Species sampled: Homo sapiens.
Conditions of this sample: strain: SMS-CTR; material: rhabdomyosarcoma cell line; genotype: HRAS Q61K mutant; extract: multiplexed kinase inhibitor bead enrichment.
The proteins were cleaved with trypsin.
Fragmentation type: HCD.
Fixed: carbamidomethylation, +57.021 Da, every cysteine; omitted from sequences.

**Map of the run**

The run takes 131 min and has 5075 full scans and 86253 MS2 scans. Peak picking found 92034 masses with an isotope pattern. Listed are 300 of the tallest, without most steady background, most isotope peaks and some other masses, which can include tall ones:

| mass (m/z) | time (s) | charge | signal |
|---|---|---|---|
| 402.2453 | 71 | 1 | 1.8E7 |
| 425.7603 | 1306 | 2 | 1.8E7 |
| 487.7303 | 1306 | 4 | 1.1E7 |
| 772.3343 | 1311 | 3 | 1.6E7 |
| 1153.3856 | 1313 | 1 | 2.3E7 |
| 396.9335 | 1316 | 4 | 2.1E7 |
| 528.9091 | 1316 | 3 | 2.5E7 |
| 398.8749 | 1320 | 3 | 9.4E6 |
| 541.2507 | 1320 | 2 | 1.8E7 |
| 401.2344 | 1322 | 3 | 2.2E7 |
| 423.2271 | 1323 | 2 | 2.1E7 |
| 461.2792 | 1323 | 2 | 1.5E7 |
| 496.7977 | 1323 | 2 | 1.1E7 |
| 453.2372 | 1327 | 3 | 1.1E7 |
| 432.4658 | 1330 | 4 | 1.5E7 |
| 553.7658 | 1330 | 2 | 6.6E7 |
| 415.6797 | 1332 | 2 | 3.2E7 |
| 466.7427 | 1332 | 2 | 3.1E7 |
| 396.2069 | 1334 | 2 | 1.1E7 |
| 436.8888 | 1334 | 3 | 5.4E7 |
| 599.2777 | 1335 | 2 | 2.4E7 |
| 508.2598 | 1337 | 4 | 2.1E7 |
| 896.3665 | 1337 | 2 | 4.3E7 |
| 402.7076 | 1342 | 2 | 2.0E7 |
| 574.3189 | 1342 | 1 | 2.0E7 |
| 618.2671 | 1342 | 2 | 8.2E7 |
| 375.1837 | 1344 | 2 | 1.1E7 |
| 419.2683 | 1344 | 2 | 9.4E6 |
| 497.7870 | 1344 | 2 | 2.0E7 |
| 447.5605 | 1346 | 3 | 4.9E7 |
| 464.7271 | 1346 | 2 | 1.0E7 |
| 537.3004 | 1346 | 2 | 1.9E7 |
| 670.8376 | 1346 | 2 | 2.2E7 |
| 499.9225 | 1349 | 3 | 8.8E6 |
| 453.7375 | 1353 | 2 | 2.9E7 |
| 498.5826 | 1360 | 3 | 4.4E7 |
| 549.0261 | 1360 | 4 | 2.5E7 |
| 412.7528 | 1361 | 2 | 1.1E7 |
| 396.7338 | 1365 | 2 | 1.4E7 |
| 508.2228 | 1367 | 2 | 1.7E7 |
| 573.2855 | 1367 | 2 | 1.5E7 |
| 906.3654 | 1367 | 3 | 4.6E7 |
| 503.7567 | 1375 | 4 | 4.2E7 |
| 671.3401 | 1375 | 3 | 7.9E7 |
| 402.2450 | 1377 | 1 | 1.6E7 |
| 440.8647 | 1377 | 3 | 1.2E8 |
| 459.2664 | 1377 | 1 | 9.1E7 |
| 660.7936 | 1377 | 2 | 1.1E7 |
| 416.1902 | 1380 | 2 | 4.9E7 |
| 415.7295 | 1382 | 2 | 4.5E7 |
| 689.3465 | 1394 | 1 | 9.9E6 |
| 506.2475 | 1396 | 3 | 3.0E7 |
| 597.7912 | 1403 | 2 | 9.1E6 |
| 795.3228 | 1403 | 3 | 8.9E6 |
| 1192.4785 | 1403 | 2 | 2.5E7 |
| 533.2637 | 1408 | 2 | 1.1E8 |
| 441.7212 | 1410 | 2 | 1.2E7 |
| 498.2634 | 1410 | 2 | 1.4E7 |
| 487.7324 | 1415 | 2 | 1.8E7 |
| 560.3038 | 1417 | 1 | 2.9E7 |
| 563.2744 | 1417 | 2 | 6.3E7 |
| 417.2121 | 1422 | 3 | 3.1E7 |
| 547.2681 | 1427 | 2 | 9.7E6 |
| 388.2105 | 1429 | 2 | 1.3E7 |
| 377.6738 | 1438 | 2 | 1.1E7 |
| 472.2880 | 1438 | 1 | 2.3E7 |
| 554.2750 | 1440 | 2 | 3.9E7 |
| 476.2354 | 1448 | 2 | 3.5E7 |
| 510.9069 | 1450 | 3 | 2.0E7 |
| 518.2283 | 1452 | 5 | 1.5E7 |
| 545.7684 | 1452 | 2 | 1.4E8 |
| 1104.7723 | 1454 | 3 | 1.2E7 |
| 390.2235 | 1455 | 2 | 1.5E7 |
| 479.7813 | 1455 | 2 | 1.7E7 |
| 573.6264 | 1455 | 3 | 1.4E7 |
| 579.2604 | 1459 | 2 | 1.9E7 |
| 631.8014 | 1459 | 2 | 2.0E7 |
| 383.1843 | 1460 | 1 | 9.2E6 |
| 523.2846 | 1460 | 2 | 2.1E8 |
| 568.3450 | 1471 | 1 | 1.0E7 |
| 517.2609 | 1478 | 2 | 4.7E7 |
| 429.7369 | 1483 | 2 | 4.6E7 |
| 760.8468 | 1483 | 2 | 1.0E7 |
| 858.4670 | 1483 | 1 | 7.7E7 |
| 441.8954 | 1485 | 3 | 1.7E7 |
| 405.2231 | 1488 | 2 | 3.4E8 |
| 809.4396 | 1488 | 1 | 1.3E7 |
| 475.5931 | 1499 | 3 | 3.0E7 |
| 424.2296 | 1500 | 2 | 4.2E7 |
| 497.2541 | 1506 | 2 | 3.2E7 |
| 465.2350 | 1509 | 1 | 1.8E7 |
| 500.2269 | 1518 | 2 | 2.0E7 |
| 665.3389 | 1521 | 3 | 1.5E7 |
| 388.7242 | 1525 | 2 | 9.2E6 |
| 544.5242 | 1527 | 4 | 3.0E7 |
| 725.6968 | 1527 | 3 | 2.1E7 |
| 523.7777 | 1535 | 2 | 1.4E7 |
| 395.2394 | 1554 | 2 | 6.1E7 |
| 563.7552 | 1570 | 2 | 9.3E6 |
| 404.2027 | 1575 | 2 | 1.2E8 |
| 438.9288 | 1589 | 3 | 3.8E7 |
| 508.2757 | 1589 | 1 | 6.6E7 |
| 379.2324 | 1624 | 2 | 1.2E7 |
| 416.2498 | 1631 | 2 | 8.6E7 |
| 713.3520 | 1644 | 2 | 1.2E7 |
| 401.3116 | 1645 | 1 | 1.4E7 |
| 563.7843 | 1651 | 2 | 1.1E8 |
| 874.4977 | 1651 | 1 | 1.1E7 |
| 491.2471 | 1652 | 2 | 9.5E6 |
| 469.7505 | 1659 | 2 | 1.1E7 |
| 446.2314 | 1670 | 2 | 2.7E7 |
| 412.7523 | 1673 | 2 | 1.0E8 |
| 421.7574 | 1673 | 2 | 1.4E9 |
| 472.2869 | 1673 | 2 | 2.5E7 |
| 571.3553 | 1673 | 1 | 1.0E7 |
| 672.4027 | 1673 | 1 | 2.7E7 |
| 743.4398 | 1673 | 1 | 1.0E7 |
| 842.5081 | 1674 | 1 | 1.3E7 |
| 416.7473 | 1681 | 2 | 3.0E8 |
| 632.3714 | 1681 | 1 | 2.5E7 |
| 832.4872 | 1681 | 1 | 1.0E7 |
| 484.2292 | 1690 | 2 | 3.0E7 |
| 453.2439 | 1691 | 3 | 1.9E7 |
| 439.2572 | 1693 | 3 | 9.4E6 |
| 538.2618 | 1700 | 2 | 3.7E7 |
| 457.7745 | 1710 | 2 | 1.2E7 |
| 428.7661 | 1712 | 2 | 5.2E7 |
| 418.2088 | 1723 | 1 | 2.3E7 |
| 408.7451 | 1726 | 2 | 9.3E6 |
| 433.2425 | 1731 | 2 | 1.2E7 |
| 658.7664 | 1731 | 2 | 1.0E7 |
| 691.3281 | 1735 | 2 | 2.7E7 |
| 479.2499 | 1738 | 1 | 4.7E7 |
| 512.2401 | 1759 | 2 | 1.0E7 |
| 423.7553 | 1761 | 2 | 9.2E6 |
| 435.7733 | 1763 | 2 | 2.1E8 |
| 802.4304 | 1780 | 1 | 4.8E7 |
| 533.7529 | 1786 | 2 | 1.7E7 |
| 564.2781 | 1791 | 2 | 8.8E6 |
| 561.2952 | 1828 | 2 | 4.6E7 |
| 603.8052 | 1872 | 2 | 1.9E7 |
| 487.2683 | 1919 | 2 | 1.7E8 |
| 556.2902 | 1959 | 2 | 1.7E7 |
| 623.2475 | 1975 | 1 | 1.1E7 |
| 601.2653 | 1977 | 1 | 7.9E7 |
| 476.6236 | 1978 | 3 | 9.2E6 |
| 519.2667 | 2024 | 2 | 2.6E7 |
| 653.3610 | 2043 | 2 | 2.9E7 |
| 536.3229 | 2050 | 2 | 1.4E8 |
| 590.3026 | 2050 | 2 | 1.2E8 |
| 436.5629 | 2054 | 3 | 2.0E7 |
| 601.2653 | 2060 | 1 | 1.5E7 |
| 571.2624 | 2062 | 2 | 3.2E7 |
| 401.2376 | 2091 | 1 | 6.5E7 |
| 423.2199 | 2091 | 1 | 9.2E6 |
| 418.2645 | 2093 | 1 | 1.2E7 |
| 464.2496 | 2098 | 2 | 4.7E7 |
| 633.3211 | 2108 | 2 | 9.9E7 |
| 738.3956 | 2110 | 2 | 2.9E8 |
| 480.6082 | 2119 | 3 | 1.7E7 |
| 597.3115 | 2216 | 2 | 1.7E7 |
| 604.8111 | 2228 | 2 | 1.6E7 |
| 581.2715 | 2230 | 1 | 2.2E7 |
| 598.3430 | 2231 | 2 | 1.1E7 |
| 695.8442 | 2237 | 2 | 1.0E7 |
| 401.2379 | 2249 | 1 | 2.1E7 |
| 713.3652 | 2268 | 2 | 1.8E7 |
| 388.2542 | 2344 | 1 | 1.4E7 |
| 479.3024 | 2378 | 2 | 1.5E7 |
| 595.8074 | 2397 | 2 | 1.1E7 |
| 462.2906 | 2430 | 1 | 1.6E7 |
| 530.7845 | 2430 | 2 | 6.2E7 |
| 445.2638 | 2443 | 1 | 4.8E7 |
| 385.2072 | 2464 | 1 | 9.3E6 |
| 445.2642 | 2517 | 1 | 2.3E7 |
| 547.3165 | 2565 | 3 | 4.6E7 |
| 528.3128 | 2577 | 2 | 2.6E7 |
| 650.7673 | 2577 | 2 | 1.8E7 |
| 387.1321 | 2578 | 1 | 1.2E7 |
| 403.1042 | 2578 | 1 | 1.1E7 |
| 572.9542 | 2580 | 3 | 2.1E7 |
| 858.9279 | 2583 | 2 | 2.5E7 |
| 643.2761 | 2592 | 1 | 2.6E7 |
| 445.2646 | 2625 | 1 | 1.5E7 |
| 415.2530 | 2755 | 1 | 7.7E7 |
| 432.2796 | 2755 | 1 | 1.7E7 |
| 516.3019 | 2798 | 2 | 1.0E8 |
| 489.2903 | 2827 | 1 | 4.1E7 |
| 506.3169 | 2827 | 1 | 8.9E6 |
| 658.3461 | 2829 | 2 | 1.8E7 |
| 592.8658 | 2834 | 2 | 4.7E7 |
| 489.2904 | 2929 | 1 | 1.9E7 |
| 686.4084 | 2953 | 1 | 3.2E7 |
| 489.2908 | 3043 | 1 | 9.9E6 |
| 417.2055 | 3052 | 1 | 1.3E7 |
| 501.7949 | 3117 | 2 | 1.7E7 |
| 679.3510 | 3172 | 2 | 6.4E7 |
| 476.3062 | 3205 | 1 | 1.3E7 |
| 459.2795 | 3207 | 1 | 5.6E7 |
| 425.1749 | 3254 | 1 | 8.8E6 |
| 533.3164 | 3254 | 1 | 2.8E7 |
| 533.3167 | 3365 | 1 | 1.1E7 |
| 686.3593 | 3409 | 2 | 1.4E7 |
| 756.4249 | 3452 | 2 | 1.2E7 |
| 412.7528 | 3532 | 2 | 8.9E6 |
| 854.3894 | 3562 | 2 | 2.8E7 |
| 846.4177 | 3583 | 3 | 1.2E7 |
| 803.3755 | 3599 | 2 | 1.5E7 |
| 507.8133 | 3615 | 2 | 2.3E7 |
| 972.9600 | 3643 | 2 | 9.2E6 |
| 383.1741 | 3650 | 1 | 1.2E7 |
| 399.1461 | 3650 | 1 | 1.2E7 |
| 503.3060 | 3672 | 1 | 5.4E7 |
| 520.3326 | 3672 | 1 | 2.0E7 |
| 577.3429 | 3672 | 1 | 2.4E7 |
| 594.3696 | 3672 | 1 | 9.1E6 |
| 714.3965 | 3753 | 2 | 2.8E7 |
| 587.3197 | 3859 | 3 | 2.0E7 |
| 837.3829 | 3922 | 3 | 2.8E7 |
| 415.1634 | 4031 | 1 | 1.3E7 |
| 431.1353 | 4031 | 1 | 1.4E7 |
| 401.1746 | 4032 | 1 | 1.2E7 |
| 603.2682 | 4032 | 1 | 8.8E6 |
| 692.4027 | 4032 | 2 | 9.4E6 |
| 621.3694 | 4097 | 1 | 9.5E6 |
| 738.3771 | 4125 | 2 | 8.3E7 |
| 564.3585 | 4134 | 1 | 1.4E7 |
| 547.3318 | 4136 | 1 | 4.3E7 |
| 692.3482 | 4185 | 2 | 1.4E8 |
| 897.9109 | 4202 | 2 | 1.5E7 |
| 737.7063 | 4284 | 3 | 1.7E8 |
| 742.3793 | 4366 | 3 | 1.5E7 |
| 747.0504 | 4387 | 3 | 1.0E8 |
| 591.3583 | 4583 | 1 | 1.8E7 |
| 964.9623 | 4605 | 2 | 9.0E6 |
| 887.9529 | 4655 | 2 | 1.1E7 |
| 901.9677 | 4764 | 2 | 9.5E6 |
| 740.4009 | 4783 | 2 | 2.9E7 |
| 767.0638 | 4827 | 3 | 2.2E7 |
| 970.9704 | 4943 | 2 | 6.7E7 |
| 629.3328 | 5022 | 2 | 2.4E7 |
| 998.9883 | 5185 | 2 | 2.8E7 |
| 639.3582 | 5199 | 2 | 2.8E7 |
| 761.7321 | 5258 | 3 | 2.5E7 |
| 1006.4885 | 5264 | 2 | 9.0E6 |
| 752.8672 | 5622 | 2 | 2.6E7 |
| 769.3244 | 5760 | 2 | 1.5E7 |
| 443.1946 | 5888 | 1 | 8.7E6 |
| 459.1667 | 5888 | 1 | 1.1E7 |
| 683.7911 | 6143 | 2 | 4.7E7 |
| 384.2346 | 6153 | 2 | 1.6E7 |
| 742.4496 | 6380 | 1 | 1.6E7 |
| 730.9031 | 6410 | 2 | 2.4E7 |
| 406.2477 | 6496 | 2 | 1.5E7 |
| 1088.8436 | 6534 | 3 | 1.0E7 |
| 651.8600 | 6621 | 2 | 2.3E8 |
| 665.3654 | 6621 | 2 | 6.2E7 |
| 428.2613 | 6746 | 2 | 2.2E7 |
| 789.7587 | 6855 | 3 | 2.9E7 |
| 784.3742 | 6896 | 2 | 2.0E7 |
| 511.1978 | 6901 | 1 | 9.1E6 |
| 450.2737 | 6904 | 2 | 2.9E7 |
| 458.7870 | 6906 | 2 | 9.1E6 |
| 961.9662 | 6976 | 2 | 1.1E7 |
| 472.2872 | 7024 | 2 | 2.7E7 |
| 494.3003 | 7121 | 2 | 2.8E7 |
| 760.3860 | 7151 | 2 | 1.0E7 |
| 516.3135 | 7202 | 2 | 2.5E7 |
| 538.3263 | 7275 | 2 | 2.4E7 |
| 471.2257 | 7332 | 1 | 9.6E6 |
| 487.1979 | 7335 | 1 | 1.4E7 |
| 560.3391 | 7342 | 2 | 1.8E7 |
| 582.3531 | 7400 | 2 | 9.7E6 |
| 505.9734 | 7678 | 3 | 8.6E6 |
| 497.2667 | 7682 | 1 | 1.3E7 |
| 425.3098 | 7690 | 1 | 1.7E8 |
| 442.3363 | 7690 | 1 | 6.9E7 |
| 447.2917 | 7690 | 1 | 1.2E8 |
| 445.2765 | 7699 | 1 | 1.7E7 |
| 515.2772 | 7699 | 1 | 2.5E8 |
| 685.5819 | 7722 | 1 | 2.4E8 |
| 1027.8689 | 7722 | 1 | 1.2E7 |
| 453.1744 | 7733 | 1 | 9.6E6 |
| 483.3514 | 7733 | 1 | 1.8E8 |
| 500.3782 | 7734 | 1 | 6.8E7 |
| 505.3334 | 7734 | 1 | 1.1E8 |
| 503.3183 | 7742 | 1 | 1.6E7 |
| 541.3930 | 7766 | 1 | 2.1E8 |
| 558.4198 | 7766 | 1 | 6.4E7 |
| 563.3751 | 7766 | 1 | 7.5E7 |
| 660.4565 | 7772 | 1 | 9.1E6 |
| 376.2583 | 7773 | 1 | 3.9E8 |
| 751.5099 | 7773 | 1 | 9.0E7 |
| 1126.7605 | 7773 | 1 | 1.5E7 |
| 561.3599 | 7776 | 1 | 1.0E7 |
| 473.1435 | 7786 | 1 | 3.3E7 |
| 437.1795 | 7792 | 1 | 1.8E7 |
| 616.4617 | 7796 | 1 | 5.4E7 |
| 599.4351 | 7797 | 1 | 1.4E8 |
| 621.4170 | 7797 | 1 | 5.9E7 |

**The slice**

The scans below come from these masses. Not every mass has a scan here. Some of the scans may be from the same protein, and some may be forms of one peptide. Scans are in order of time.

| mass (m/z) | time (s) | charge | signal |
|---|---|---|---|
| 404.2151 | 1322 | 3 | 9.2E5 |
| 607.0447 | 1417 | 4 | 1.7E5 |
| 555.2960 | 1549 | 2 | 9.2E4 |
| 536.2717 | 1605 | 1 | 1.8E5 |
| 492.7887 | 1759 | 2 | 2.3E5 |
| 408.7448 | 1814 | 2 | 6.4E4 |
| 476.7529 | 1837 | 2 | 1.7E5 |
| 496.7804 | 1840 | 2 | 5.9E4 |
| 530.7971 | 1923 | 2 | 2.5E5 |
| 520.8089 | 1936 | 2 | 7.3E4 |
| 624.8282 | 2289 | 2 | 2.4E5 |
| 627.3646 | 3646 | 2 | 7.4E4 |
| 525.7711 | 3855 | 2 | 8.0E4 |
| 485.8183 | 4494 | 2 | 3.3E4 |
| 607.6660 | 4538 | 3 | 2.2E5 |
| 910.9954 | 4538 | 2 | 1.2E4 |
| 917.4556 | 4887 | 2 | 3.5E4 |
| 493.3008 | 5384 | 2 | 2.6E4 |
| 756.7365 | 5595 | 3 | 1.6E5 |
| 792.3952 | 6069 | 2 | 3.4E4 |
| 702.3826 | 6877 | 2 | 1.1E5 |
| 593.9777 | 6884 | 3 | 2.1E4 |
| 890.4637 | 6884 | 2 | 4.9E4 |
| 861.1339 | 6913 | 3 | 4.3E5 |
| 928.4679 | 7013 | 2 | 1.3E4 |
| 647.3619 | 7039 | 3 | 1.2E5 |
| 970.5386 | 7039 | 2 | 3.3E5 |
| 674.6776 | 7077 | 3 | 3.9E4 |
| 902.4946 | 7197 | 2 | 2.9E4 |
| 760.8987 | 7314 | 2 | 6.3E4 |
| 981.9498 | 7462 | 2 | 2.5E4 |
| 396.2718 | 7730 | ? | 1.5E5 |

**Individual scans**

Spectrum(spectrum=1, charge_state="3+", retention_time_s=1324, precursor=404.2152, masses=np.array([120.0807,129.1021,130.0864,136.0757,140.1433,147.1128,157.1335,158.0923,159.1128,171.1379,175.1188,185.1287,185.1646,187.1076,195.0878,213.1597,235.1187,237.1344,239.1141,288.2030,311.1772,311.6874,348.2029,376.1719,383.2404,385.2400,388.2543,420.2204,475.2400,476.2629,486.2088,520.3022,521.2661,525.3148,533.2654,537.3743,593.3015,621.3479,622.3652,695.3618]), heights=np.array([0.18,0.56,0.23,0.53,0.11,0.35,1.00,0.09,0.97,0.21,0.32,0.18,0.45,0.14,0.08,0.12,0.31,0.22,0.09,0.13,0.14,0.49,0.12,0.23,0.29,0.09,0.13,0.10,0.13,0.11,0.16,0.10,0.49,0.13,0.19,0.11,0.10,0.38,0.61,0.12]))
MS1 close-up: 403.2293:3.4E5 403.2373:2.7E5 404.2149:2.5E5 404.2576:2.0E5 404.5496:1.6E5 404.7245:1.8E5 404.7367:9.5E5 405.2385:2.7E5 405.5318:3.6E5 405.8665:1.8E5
Peptide: HGQYLIGHGTK (90%)
Explained peaks: [(129.1021, "y1-H2O"), (136.0757, "Imm-Y"), (147.1128, "y1"), (130.0864, "y1-NH3"), (486.2088, "b4"), (695.3618, "b6-NH3"), (195.0878, "b2")]

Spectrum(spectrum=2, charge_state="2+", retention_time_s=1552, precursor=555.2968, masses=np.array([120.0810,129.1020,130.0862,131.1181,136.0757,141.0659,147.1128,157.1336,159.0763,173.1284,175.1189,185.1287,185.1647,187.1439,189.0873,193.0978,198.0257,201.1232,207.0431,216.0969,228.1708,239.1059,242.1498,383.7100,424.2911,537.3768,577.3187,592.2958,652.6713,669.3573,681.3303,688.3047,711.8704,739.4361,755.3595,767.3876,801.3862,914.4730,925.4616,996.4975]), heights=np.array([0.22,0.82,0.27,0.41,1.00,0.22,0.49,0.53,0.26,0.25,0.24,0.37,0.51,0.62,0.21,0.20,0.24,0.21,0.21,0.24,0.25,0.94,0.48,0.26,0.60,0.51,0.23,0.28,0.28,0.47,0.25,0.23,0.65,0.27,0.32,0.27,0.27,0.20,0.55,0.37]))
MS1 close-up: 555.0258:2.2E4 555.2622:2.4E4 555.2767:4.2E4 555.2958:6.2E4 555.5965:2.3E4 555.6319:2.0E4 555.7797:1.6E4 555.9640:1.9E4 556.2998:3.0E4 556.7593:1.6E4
Peptide: IAGIYNETTK (99%)
Explained peaks: [(136.0757, "Imm-Y"), (129.1020, "y1-H2O"), (925.4616, "y8"), (157.1336, "a2"), (147.1128, "y1"), (242.1498, "b3"), (185.1287, "b2"), (996.4975, "y9"), (755.3595, "y6"), (592.2958, "y5"), (130.0862, "y1-NH3")]

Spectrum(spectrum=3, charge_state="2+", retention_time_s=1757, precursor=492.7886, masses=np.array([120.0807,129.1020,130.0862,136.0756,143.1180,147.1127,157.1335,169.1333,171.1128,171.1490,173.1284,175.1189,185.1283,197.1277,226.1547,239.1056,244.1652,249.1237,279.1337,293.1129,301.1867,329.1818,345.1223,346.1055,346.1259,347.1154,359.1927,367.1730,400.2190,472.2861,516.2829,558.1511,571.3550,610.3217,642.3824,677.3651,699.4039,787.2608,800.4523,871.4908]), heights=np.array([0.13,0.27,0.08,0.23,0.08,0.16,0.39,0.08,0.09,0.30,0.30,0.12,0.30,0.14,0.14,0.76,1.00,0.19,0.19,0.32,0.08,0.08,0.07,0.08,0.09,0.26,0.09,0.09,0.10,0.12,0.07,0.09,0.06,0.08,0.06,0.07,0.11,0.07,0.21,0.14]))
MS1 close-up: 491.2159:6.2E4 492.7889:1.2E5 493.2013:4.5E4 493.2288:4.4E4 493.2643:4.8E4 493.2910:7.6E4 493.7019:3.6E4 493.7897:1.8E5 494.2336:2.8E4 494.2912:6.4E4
Peptide: IATGGIIDPK (99%)
Explained peaks: [(244.1652, "y2"), (157.1335, "a2"), (185.1283, "b2"), (129.1020, "y1-H2O"), (800.4523, "y8"), (147.1127, "y1"), (226.1547, "y2-H2O"), (871.4908, "y9"), (699.4039, "y7"), (400.2190, "b5"), (359.1927, "y3"), (130.0862, "y1-NH3"), (329.1818, "TGGI internal"), (642.3824, "y6")]

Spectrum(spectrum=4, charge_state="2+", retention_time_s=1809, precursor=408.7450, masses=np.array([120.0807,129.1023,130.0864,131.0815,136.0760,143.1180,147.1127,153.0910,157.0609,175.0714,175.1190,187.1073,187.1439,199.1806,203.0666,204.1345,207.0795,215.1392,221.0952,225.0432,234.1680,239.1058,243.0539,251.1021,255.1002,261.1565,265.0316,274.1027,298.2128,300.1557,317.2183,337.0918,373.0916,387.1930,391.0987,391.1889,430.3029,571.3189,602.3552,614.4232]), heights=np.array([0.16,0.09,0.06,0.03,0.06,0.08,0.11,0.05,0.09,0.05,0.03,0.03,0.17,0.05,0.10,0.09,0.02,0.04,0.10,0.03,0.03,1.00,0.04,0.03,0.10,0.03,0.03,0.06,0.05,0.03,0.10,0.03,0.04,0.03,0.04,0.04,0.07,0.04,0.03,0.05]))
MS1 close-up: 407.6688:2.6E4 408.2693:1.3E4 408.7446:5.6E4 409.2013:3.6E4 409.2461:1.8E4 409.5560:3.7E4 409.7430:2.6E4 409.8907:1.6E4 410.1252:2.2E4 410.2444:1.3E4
Peptide: SDALILGK (99%)
Explained peaks: [(147.1127, "y1"), (317.2183, "y3"), (203.0666, "b2"), (129.1023, "y1-H2O"), (204.1345, "y2"), (430.3029, "y4"), (130.0864, "y1-NH3"), (274.1027, "b3"), (175.0714, "a2"), (614.4232, "y6"), (298.2128, "ALI internal"), (187.1073, "y2-NH3"), (300.1557, "DAL internal")]

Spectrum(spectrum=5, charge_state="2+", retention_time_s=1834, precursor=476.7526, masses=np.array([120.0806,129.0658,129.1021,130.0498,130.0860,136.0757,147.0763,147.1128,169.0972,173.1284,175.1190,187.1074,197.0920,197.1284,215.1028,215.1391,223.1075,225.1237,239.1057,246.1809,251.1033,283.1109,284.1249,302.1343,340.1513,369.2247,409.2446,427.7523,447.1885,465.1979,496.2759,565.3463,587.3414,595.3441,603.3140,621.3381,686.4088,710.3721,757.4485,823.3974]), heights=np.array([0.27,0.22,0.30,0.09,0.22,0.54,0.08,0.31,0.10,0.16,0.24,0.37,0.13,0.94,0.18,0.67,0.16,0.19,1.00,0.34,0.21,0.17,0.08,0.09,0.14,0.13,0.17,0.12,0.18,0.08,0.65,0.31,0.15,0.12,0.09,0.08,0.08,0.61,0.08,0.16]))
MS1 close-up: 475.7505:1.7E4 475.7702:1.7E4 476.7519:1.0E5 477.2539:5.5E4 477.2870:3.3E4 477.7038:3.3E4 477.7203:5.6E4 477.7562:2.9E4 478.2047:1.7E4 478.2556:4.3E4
Peptide: EIDVSYVK (99%)
Explained peaks: [(215.1391, "a2"), (496.2759, "y4"), (710.3721, "y6"), (136.0757, "Imm-Y"), (246.1809, "y2"), (147.1128, "y1"), (129.1021, "y1-H2O"), (130.0860, "y1-NH3"), (225.1237, "b2-H2O"), (409.2446, "y3"), (340.1513, "b3-H2O"), (595.3441, "y5"), (302.1343, "DVS internal"), (465.1979, "DVSY internal"), (284.1249, "DVS-H2O internal")]

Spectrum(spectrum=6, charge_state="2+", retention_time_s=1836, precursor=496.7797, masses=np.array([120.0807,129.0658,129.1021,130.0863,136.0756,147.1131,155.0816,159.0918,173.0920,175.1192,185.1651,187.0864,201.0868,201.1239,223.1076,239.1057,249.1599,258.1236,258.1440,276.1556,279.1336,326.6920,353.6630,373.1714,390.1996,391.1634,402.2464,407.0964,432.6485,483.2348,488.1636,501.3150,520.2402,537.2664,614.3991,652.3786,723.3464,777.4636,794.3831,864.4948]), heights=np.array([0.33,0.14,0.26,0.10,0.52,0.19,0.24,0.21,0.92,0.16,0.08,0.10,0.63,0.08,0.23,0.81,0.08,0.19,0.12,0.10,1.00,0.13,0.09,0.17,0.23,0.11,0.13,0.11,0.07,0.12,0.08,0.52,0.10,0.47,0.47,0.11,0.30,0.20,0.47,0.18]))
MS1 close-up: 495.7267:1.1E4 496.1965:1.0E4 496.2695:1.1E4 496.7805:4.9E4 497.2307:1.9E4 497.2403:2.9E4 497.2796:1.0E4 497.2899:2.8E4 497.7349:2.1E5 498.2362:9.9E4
Peptide: GASYLVQVR (99%)
Explained peaks: [(136.0756, "Imm-Y"), (501.3150, "y4"), (614.3991, "y5"), (777.4636, "y6"), (864.4948, "y7"), (175.1192, "y1"), (129.0658, "b2"), (402.2464, "y3")]

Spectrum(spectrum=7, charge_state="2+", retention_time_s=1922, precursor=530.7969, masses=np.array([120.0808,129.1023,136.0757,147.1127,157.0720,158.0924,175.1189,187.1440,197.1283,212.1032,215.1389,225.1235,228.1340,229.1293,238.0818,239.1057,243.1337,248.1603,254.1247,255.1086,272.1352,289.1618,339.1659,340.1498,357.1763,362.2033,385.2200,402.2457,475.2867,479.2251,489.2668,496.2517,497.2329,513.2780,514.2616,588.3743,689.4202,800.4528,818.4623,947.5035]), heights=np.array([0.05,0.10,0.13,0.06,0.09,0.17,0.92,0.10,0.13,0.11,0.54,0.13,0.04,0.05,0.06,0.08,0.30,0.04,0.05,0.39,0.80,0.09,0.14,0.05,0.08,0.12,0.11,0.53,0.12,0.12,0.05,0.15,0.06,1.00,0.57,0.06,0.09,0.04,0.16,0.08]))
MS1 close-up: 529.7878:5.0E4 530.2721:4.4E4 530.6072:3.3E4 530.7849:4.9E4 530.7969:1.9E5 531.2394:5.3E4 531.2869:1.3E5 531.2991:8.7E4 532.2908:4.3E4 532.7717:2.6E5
Peptide: LEETLLNTK (99%)
Explained peaks: [(215.1389, "a2"), (243.1337, "b2"), (818.4623, "y7"), (225.1235, "b2-H2O"), (475.2867, "y4"), (362.2033, "y3"), (129.1023, "y1-H2O"), (689.4202, "y6"), (947.5035, "y8"), (588.3743, "y5"), (147.1127, "y1"), (800.4528, "y7-H2O"), (248.1603, "y2")]

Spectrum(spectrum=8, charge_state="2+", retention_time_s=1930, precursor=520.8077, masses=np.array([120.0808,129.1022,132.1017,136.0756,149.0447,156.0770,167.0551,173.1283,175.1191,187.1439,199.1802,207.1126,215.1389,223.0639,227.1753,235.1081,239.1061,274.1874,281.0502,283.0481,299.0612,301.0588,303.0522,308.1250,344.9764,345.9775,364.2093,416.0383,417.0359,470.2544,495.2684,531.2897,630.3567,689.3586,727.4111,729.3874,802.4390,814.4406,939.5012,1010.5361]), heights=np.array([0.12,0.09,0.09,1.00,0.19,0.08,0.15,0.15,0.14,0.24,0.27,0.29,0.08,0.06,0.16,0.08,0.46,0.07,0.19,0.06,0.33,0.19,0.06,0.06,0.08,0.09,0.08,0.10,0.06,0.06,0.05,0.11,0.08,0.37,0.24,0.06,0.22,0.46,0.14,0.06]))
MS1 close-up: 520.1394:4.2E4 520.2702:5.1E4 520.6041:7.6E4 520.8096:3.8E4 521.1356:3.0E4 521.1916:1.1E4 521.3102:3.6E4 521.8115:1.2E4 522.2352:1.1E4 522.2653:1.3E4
Peptide: ILSPVQEVR (99%)
Explained peaks: [(814.4406, "y7"), (199.1802, "a2"), (727.4111, "y6"), (227.1753, "b2"), (175.1191, "y1"), (531.2897, "y4"), (630.3567, "y5"), (364.2093, "y6++"), (274.1874, "y2")]

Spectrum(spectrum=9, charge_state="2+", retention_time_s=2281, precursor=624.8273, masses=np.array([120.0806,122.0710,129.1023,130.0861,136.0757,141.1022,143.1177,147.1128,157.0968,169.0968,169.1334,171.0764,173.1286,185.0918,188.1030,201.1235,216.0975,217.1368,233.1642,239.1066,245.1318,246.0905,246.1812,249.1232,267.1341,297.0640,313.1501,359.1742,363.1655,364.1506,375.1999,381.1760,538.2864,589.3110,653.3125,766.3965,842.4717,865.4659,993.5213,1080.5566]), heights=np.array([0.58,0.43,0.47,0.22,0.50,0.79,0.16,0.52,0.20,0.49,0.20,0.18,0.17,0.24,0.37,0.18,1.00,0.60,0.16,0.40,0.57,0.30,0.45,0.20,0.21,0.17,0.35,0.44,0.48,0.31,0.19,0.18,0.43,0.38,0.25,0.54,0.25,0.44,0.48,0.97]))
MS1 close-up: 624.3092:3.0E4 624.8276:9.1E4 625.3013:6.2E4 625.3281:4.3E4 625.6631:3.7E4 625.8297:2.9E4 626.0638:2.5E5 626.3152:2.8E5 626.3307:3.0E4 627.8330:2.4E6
Peptide: APSGAVLDYEVK (99%)
Explained peaks: [(216.0975, "SGA internal"), (1080.5566, "y10"), (141.1022, "a2"), (766.3965, "y6"), (147.1128, "y1"), (136.0757, "Imm-Y"), (169.0968, "b2"), (993.5213, "y9"), (129.1023, "y1-H2O"), (246.1812, "y2"), (865.4659, "y7"), (538.2864, "y4"), (589.3110, "y11++"), (313.1501, "b4"), (653.3125, "y5"), (185.0918, "PS internal"), (130.0861, "y1-NH3"), (157.0968, "PS-CO internal")]

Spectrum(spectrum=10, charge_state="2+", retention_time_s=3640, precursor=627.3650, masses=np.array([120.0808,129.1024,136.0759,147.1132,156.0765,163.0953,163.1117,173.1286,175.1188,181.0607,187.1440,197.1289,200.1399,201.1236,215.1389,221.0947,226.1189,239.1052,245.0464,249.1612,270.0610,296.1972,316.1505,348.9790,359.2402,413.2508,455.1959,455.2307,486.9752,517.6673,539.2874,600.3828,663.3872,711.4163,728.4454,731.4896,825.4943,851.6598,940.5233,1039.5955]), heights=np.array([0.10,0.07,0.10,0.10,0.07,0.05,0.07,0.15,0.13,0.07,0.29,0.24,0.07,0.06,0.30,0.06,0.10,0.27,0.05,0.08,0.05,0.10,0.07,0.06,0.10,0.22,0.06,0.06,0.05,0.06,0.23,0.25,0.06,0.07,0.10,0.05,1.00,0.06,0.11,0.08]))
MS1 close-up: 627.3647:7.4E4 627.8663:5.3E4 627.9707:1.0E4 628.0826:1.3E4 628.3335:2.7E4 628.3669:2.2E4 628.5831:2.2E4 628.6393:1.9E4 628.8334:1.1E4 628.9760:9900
Peptide: LTVDPQGALAIR (99%)
Explained peaks: [(825.4943, "y8"), (215.1389, "b2"), (187.1440, "a2"), (600.3828, "y6"), (197.1289, "b2-H2O"), (413.2508, "y8++"), (173.1286, "TV-CO internal"), (175.1188, "y1"), (940.5233, "y9"), (296.1972, "b3-H2O"), (728.4454, "y7"), (359.2402, "y3"), (226.1189, "PQ internal"), (1039.5955, "y10"), (711.4163, "y7-NH3"), (316.1505, "TVD internal"), (201.1236, "TV internal")]

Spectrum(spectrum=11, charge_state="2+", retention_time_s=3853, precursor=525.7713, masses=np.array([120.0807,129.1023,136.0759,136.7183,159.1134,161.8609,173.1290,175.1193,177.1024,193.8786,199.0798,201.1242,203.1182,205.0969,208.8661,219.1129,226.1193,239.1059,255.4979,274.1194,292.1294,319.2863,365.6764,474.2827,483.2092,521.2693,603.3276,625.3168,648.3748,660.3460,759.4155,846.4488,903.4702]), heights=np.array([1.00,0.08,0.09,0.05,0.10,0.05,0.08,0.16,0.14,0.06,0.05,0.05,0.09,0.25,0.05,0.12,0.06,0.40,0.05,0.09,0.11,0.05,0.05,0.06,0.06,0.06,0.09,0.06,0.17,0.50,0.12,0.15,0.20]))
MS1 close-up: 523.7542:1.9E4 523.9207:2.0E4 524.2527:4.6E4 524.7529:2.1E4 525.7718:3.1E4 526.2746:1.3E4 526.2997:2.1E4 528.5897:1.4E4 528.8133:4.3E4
Peptide: FGSVGEWLR (99%)
Explained peaks: [(120.0807, "Imm-F"), (660.3460, "y5"), (205.0969, "b2"), (903.4702, "y8"), (175.1193, "y1"), (846.4488, "y7"), (177.1024, "a2"), (759.4155, "y6"), (292.1294, "b3"), (274.1194, "b3-H2O"), (603.3276, "y4"), (474.2827, "y3")]

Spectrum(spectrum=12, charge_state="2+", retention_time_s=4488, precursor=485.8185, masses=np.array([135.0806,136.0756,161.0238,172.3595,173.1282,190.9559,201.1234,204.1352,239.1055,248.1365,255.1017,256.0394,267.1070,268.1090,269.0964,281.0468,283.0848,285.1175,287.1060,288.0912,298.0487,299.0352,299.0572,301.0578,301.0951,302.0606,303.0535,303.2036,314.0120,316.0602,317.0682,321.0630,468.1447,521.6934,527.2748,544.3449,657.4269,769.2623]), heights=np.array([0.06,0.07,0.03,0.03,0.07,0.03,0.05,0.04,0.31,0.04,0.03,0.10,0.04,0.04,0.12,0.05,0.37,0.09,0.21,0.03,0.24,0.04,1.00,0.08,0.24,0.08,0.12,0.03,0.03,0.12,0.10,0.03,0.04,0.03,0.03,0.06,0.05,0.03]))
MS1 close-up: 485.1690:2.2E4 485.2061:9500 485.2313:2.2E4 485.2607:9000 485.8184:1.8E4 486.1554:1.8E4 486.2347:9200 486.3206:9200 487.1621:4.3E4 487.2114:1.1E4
Peptide: ISLIGLAVGK (80%)
Explained peaks: [(173.1282, "a2"), (544.3449, "y6"), (657.4269, "y7"), (201.1234, "b2"), (204.1352, "y2"), (303.2036, "y3")]

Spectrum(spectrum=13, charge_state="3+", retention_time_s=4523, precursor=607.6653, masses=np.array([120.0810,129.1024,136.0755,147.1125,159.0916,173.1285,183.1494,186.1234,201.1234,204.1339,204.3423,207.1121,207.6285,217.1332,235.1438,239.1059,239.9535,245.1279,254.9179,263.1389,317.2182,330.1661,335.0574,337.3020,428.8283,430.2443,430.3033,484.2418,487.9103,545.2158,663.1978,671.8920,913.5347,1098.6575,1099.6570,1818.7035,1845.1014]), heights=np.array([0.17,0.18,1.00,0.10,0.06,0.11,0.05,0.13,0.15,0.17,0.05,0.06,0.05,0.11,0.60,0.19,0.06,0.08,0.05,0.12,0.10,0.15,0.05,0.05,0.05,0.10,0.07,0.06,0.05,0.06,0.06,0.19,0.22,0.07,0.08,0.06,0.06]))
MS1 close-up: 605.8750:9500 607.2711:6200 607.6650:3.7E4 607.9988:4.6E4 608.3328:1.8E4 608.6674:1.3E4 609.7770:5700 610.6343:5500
Against scan 4, this peptide measures about 1004.50 Da heavier. Shared peaks include that scan's y1, y2, y3 and y4.
Peptide: YVDTPFGKPSDALILGK (99%)
Explained peaks: [(136.0755, "Imm-Y"), (235.1438, "a2"), (913.5347, "y9"), (671.8920, "y13++"), (129.1024, "y1-H2O"), (204.1339, "y2"), (120.0810, "Imm-F"), (186.1234, "y2-H2O"), (263.1389, "b2"), (430.2443, "PFGK internal"), (317.2182, "y3"), (147.1125, "y1"), (245.1279, "b2-H2O"), (1099.6570, "y11 iso1"), (430.3033, "y4"), (1098.6575, "y11"), (484.2418, "PSDAL internal")]

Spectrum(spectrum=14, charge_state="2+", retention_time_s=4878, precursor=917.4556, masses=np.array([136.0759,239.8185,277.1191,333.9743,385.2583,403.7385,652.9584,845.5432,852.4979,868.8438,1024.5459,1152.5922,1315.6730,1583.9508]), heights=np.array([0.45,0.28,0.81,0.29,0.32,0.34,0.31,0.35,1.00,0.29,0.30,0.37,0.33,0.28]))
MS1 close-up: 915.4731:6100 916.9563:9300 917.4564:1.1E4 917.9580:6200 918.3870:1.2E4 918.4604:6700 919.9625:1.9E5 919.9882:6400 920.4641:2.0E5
Peptide: FEIEYQGDPELQPIR (90%)
Explained peaks: [(852.4979, "y7"), (277.1191, "b2"), (136.0759, "Imm-Y"), (1152.5922, "y10"), (1315.6730, "y11"), (385.2583, "y3"), (1024.5459, "y9")]

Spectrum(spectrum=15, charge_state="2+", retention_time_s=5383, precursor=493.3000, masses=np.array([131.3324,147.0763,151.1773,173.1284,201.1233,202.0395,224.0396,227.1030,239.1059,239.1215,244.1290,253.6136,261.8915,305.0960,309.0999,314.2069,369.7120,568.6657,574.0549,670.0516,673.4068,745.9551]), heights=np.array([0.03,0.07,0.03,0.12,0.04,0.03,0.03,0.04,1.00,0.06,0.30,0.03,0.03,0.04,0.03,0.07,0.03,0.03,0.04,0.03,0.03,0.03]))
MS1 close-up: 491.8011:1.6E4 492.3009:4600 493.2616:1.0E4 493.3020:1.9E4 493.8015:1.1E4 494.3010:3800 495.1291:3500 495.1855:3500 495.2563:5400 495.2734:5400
Peptide: SLLLTTIPQ (98%)
Explained peaks: [(244.1290, "y2"), (173.1284, "a2"), (314.2069, "b3"), (147.0763, "y1"), (201.1233, "b2"), (227.1030, "y2-NH3")]

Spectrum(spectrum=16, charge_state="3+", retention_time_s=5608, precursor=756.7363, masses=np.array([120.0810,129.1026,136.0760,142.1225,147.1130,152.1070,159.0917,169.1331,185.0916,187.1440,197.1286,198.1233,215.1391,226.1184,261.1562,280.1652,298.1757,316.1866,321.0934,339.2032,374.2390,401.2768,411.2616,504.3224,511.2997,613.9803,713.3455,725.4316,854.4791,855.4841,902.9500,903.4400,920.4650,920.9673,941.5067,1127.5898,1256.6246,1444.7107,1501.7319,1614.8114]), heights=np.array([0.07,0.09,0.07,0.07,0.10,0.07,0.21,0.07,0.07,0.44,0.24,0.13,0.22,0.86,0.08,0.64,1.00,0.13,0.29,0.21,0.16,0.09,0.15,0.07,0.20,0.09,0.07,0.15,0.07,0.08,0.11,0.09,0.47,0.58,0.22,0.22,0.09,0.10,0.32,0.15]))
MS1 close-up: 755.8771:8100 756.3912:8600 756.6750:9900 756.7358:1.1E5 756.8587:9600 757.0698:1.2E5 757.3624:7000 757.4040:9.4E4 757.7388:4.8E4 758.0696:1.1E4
Peptide: LTTIPQIGSTEWSETLHNLK (99%)
Explained peaks: [(298.1757, "b3-H2O"), (226.1184, "PQ internal"), (920.9673, "y16++ iso1"), (920.4650, "y16++"), (187.1440, "a2"), (1501.7319, "y13"), (197.1286, "b2-H2O"), (215.1391, "b2"), (1127.5898, "y9"), (941.5067, "y8"), (159.0917, "Imm-W"), (339.2032, "IPQ internal"), (511.2997, "y4"), (374.2390, "y3"), (1614.8114, "y14"), (725.4316, "y6"), (411.2616, "b4-H2O"), (198.1233, "PQ-CO internal"), (316.1866, "b3"), (147.1130, "y1"), (1444.7107, "y12"), (1256.6246, "y10"), (129.1026, "y1-H2O"), (855.4841, "y7 iso1"), (854.4791, "y7")]

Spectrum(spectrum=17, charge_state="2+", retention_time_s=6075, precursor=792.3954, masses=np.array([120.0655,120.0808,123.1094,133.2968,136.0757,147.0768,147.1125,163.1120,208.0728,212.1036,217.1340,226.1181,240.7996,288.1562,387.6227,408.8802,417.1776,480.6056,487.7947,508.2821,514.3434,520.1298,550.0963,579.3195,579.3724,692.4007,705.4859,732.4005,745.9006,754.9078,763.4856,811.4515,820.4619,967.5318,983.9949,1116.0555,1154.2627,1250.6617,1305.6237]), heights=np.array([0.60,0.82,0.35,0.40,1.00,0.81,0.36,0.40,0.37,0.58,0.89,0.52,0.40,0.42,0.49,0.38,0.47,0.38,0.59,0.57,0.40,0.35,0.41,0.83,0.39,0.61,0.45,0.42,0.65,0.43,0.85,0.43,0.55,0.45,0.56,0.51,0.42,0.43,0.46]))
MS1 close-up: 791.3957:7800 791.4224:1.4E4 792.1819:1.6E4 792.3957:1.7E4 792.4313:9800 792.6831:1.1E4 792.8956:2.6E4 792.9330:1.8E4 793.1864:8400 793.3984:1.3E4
Peptide: AGPFDEFQIATM(+15.99)LK (99%)
Explained peaks: [(579.3195, "y5"), (120.0808, "Imm-F"), (692.4007, "y6"), (508.2821, "y4"), (820.4619, "y7"), (226.1181, "b3"), (417.1776, "GPFD internal"), (967.5318, "y8"), (147.1125, "y1")]

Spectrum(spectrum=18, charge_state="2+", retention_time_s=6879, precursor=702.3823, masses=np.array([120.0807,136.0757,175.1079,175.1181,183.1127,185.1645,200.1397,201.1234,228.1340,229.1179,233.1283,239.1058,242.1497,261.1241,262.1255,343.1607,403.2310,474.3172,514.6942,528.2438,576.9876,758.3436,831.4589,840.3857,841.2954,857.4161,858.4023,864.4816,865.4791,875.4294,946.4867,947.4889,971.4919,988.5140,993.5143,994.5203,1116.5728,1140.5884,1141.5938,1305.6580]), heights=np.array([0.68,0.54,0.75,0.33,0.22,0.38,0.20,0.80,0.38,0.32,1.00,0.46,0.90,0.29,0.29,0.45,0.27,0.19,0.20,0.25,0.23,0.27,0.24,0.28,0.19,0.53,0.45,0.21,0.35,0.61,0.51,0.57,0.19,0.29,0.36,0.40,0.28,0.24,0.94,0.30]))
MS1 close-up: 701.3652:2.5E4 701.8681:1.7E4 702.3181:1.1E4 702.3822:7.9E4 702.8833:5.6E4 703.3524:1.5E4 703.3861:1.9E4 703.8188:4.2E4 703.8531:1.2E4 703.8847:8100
Peptide: LNDGQFTVIQLVG (99%)
Explained peaks: [(175.1079, "y2"), (120.0807, "Imm-F"), (875.4294, "b8"), (857.4161, "b8-H2O"), (343.1607, "b3"), (858.4023, "b8-NH3"), (228.1340, "b2"), (988.5140, "b9"), (1116.5728, "b10"), (758.3436, "b7-H2O"), (528.2438, "b5"), (200.1397, "a2"), (971.4919, "b9-NH3")]

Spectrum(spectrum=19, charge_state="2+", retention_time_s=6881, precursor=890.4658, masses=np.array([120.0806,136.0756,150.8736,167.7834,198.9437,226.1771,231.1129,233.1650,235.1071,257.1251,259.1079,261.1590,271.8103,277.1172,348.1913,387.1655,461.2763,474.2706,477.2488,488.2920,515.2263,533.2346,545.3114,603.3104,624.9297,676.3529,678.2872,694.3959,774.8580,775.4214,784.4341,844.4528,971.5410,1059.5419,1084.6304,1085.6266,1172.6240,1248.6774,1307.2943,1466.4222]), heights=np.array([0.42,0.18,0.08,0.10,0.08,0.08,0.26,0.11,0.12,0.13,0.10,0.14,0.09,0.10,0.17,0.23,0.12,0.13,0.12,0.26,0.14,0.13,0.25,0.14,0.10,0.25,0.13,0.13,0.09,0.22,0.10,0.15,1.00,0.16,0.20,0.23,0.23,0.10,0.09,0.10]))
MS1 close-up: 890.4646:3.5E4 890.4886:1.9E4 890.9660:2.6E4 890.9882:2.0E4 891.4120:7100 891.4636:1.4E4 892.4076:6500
Peptide: EFQQYLPVVMGPLMK (99%)
Explained peaks: [(971.5410, "y9"), (120.0806, "Imm-F"), (488.2920, "y4"), (676.3529, "y6"), (545.3114, "y5"), (1085.6266, "y10 iso1"), (387.1655, "b3-H2O"), (775.4214, "y7"), (1084.6304, "y10"), (136.0756, "Imm-Y"), (515.2263, "b4-H2O"), (678.2872, "b5-H2O"), (257.1251, "QQ internal"), (533.2346, "b4"), (277.1172, "b2"), (259.1079, "b2-H2O")]
Apparently also in the isolation window: IFSFLLNTLQENVNK, 2+, precursor 890.49. Ions: b2 261.1590, b3 348.1913, y4 474.2706, y5 603.3104, y7 844.4528, y9 1059.5419, y10 1172.6240

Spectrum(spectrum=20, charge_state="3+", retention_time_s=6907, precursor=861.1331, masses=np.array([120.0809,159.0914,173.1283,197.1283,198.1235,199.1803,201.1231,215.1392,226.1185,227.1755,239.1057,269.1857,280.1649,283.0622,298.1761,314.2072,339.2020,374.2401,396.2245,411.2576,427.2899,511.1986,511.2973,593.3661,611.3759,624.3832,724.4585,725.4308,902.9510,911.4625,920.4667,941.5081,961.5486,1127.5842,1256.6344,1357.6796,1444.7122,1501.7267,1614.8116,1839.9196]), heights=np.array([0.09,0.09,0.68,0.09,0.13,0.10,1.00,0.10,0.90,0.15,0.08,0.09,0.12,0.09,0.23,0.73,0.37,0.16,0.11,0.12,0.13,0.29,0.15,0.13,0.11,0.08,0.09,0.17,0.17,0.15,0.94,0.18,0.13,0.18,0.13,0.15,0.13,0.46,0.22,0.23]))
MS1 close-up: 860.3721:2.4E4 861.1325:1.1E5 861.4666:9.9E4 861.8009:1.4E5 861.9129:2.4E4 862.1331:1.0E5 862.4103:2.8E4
Relative to scan 16, this peptide measures about 313.19 Da heavier. The peaks in common include that scan's y6, y8, y9, y10, y12, y13, y14 and y16++.
Peptide: SLLLTTIPQIGSTEWSETLHNLK (99%)
Explained peaks: [(201.1231, "b2"), (920.4667, "y16++"), (226.1185, "PQ internal"), (314.2072, "b3"), (173.1283, "a2"), (1501.7267, "y13"), (339.2020, "IPQ internal"), (1839.9196, "y16"), (1614.8116, "y14"), (1127.5842, "y9"), (941.5081, "y8"), (725.4308, "y6"), (374.2401, "y3"), (227.1755, "LL internal"), (511.2973, "y4"), (911.4625, "y16-H2O++"), (1357.6796, "y11"), (198.1235, "PQ-CO internal"), (427.2899, "b4"), (1444.7122, "y12"), (1256.6344, "y10"), (611.3759, "b6-H2O"), (396.2245, "PQIG internal"), (215.1392, "LT internal"), (199.1803, "LL-CO internal"), (159.0914, "Imm-W"), (724.4585, "b7-H2O"), (197.1283, "LT-H2O internal"), (624.3832, "y5")]

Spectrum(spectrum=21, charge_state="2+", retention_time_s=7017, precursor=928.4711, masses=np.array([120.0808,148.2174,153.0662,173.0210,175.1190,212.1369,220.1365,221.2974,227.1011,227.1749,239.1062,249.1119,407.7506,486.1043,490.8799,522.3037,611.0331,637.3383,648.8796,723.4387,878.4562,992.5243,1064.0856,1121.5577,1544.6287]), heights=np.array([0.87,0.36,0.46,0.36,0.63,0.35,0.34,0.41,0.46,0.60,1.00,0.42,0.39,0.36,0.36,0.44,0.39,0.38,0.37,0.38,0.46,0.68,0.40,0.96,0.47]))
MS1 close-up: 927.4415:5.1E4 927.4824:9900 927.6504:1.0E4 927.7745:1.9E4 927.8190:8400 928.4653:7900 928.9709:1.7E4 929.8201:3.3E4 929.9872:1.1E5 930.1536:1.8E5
Peptide: ILTEFMENGALDSFLR (75%) or IITEFMENGALDSFLR (10%)
The I/L forms fit the peaks equally well.
Explained peaks for the first candidate: [(1121.5577, "y10"), (120.0808, "Imm-F"), (992.5243, "y9"), (175.1190, "y1"), (227.1749, "b2"), (522.3037, "y4"), (637.3383, "y5")]

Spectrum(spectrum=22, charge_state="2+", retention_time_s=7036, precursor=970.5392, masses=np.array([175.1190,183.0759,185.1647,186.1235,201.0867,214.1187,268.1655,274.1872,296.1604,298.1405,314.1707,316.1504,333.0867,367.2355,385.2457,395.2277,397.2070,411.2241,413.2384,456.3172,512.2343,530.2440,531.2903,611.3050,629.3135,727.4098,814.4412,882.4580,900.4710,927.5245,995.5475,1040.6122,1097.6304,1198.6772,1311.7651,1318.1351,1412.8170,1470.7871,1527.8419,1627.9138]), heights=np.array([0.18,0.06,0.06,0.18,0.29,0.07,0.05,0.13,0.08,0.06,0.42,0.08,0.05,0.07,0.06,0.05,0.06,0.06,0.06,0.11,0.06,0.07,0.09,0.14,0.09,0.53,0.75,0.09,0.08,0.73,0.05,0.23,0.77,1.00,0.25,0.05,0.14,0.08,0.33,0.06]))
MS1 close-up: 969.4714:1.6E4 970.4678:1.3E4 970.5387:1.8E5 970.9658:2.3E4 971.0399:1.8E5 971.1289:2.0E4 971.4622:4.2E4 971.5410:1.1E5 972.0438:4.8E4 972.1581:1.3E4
Against scan 8, this peptide measures about 899.46 Da heavier. Recurring here: scan 8's y1, y2, y4, y6 and y7.
Peptide: EALVDTLTGILSPVQEVR (99%)
Explained peaks: [(1198.6772, "y11"), (1097.6304, "y10"), (814.4412, "y7"), (927.5245, "y8"), (727.4098, "y6"), (314.1707, "b3"), (1527.8419, "y14"), (201.0867, "b2"), (1311.7651, "y12"), (1040.6122, "y9"), (175.1190, "y1"), (1412.8170, "y13"), (611.3050, "b6-H2O"), (274.1872, "y2"), (629.3135, "b6"), (882.4580, "b9-H2O"), (531.2903, "y4"), (296.1604, "b3-H2O"), (316.1504, "VDT internal"), (900.4710, "b9"), (413.2384, "b4"), (183.0759, "b2-H2O"), (385.2457, "a4"), (298.1405, "VDT-H2O internal"), (395.2277, "b4-H2O"), (995.5475, "b10-H2O")]

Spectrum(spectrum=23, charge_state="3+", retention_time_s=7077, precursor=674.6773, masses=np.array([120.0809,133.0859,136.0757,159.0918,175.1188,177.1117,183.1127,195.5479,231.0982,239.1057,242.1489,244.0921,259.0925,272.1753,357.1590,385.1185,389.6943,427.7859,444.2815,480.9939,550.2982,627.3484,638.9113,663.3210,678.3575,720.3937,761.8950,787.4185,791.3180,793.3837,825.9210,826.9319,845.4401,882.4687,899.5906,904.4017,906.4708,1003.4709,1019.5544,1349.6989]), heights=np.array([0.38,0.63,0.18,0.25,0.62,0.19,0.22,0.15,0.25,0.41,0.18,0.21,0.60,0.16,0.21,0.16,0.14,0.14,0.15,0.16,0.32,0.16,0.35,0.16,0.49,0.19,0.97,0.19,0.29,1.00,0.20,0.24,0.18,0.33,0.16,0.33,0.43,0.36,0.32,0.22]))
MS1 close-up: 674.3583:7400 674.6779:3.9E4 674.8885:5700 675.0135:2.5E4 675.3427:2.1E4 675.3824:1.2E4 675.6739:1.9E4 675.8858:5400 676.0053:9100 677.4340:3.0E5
Peptide: EEIQPGDIVIIDQFIDR plus a sodium ion in place of a proton (+21.982 Da), site not determined (90%)
Explained peaks: [(793.3837, "y6"), (761.8950, "y13++"), (175.1188, "y1"), (259.0925, "b2"), (678.3575, "y5"), (906.4708, "y7"), (120.0809, "Imm-F"), (1003.4709, "b9"), (882.4687, "y15++"), (904.4017, "b8"), (1019.5544, "y8"), (550.2982, "y4"), (791.3180, "b7"), (231.0982, "a2"), (244.0921, "DQ internal"), (825.9210, "y14++"), (242.1489, "IQ internal")]

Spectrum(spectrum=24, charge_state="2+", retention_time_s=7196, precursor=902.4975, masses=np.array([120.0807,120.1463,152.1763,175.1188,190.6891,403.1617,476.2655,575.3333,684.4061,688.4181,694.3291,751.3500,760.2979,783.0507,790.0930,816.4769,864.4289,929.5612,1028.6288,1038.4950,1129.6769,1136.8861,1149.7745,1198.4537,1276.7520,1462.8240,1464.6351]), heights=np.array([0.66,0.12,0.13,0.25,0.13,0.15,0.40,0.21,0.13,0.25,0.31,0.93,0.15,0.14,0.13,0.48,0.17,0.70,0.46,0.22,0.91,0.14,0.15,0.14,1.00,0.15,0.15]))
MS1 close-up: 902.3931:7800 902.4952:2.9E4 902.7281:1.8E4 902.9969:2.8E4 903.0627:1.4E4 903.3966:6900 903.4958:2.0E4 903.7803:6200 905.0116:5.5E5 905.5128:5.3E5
Peptide: LNDGQFTVIQLVGMLR (99%)
Explained peaks: [(1276.7520, "y11"), (1129.6769, "y10"), (929.5612, "y8"), (120.0807, "Imm-F"), (816.4769, "y7"), (1028.6288, "y9"), (476.2655, "y4"), (175.1188, "y1"), (688.4181, "y6"), (575.3333, "y5")]

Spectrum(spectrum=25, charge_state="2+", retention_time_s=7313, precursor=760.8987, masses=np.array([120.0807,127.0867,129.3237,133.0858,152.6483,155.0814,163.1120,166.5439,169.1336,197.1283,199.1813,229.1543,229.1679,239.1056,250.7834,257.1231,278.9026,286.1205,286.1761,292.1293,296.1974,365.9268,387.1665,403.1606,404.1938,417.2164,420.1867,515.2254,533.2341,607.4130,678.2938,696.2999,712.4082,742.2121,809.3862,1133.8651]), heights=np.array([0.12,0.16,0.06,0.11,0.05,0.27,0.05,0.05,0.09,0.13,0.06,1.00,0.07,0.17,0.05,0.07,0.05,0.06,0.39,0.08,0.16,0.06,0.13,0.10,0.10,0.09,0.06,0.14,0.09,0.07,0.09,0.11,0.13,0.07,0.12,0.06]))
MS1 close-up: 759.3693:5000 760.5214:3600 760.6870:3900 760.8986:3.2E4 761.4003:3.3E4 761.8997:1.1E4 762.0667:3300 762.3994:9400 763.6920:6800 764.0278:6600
Against scan 19, this peptide measures about 259.13 Da lighter. Shared peaks include that scan's b4. Moved by the same mass: that scan's y4 to 229.1543 (y2 here), y5 to 286.1761 (y3 here), y6 to 417.2164 (y4 here), y9 to 712.4082 (y7 here).
Peptide: EFQQYLPVVMGPL (99%)
Explained peaks: [(229.1543, "y2"), (286.1761, "y3"), (155.0814, "GP internal"), (127.0867, "GP-CO internal"), (296.1974, "PVV internal"), (515.2254, "b4-H2O"), (387.1665, "b3-H2O"), (712.4082, "y7"), (197.1283, "PV internal"), (809.3862, "b6"), (120.0807, "Imm-F"), (696.2999, "b5"), (404.1938, "FQQ internal"), (678.2938, "b5-H2O"), (169.1336, "PV-CO internal"), (417.2164, "y4"), (533.2341, "b4"), (292.1293, "QY internal"), (257.1231, "QQ internal"), (286.1205, "MGP internal"), (420.1867, "QQY internal")]

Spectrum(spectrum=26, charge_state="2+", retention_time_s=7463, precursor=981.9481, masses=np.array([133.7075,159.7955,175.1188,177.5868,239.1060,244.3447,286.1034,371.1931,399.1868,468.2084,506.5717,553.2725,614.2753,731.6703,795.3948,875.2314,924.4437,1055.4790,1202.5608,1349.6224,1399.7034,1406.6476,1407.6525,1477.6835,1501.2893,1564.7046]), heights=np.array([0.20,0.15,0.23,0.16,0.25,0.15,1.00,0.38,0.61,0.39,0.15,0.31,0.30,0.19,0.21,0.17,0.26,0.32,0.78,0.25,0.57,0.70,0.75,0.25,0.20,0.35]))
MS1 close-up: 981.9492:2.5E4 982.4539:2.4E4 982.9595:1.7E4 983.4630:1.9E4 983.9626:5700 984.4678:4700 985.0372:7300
Peptide: (+42.01)-AGDLSAGFFMEELNTYR (99%)
Explained peaks: [(286.1034, "b3"), (1202.5608, "y9"), (1407.6525, "y11 iso1"), (1406.6476, "y11"), (399.1868, "b4"), (468.2084, "b5-H2O"), (371.1931, "a4"), (1564.7046, "y13"), (1055.4790, "y8"), (553.2725, "y4"), (614.2753, "b7"), (924.4437, "y7"), (1349.6224, "y10"), (1477.6835, "y12"), (175.1188, "y1"), (795.3948, "y6")]

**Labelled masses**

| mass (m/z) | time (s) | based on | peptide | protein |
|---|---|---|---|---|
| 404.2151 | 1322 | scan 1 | HGQYLIGHGTK | EPHB4 |
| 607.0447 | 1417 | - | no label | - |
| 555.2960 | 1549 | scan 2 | IAGIYNETTK | DSP |
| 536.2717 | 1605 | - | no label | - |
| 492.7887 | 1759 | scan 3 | IATGGIIDPK | DSP |
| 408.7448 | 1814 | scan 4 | SDALILGK | MTAP |
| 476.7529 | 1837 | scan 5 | EIDVSYVK | EPHB4 |
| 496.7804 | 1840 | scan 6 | GASYLVQVR | EPHB4 |
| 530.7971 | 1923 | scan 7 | LEETLLNTK | EPHB4 |
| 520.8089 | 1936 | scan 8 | ILSPVQEVR | IPO9 |
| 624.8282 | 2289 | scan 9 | APSGAVLDYEVK | EPHB4 |
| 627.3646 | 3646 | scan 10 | LTVDPQGALAIR | IPO9 |
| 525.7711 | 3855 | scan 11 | FGSVGEWLR | EPHB4 |
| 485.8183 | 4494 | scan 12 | ISLIGLAVGK (uncertain) | IPO5, if the peptide is right |
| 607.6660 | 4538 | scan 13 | YVDTPFGKPSDALILGK | MTAP |
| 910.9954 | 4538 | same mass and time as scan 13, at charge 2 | YVDTPFGKPSDALILGK | MTAP |
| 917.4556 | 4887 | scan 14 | FEIEYQGDPELQPIR | SMPD4 |
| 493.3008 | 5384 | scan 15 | SLLLTTIPQ | MTAP |
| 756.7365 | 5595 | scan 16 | LTTIPQIGSTEWSETLHNLK | MTAP |
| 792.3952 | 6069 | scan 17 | AGPFDEFQIATM(+15.99)LK | STK26 |
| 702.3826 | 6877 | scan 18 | LNDGQFTVIQLVG | EPHB4 (or a close relative) |
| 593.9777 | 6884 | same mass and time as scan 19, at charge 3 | EFQQYLPVVMGPLMK | IPO5 |
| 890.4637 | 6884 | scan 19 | EFQQYLPVVMGPLMK | IPO5 |
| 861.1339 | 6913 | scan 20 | SLLLTTIPQIGSTEWSETLHNLK | MTAP |
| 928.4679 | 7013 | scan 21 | ILTEFMENGALDSFLR (I or L uncertain) | EPHB4 (or a close relative) |
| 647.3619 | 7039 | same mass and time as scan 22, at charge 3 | EALVDTLTGILSPVQEVR | IPO9 |
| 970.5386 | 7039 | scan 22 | EALVDTLTGILSPVQEVR | IPO9 |
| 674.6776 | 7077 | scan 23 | EEIQPGDIVIIDQFIDR with a sodium ion in place of a proton (+21.982 Da); the site is not settled | MTAP |
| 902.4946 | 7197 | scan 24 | LNDGQFTVIQLVGMLR | EPHB4 (or a close relative) |
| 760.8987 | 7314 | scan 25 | EFQQYLPVVMGPL | IPO5 |
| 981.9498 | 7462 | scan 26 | (+42.01)-AGDLSAGFFMEELNTYR | EIF2AK2 |
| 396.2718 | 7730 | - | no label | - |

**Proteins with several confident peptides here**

- Scans 1, 5, 6, 7, 9, 11, 18, 21 and 24: 9 peptides of Ephrin type-B receptor 4 (EPHB4, P54760). These scans cover residues 16-24, 459-470, 500-508, 578-588, 609-616, 691-722 and 909-917 of its 987 residues. 3 of the peptides could also come from a close relative.
- Scans 2 and 3: 2 peptides of Desmoplakin (DSP, P15924). These scans cover residues 2260-2269 and 2372-2381 of its 2871 residues.
- Scans 4, 13, 15, 16, 20 and 23: 6 peptides of S-methyl-5'-thioadenosine phosphorylase (MTAP, Q13126). These scans cover residues 33-49, 100-116 and 249-271 of its 283 residues.
- Scans 8, 10 and 22: 3 peptides of Importin-9 (IPO9, Q96P70). These scans cover residues 23-40 and 63-74 of its 1041 residues.
- Scans 19 and 25: 2 peptides of Importin-5 (IPO5, O00410). These scans cover residues 618-632 of its 1097 residues. Scan 12 may belong here too.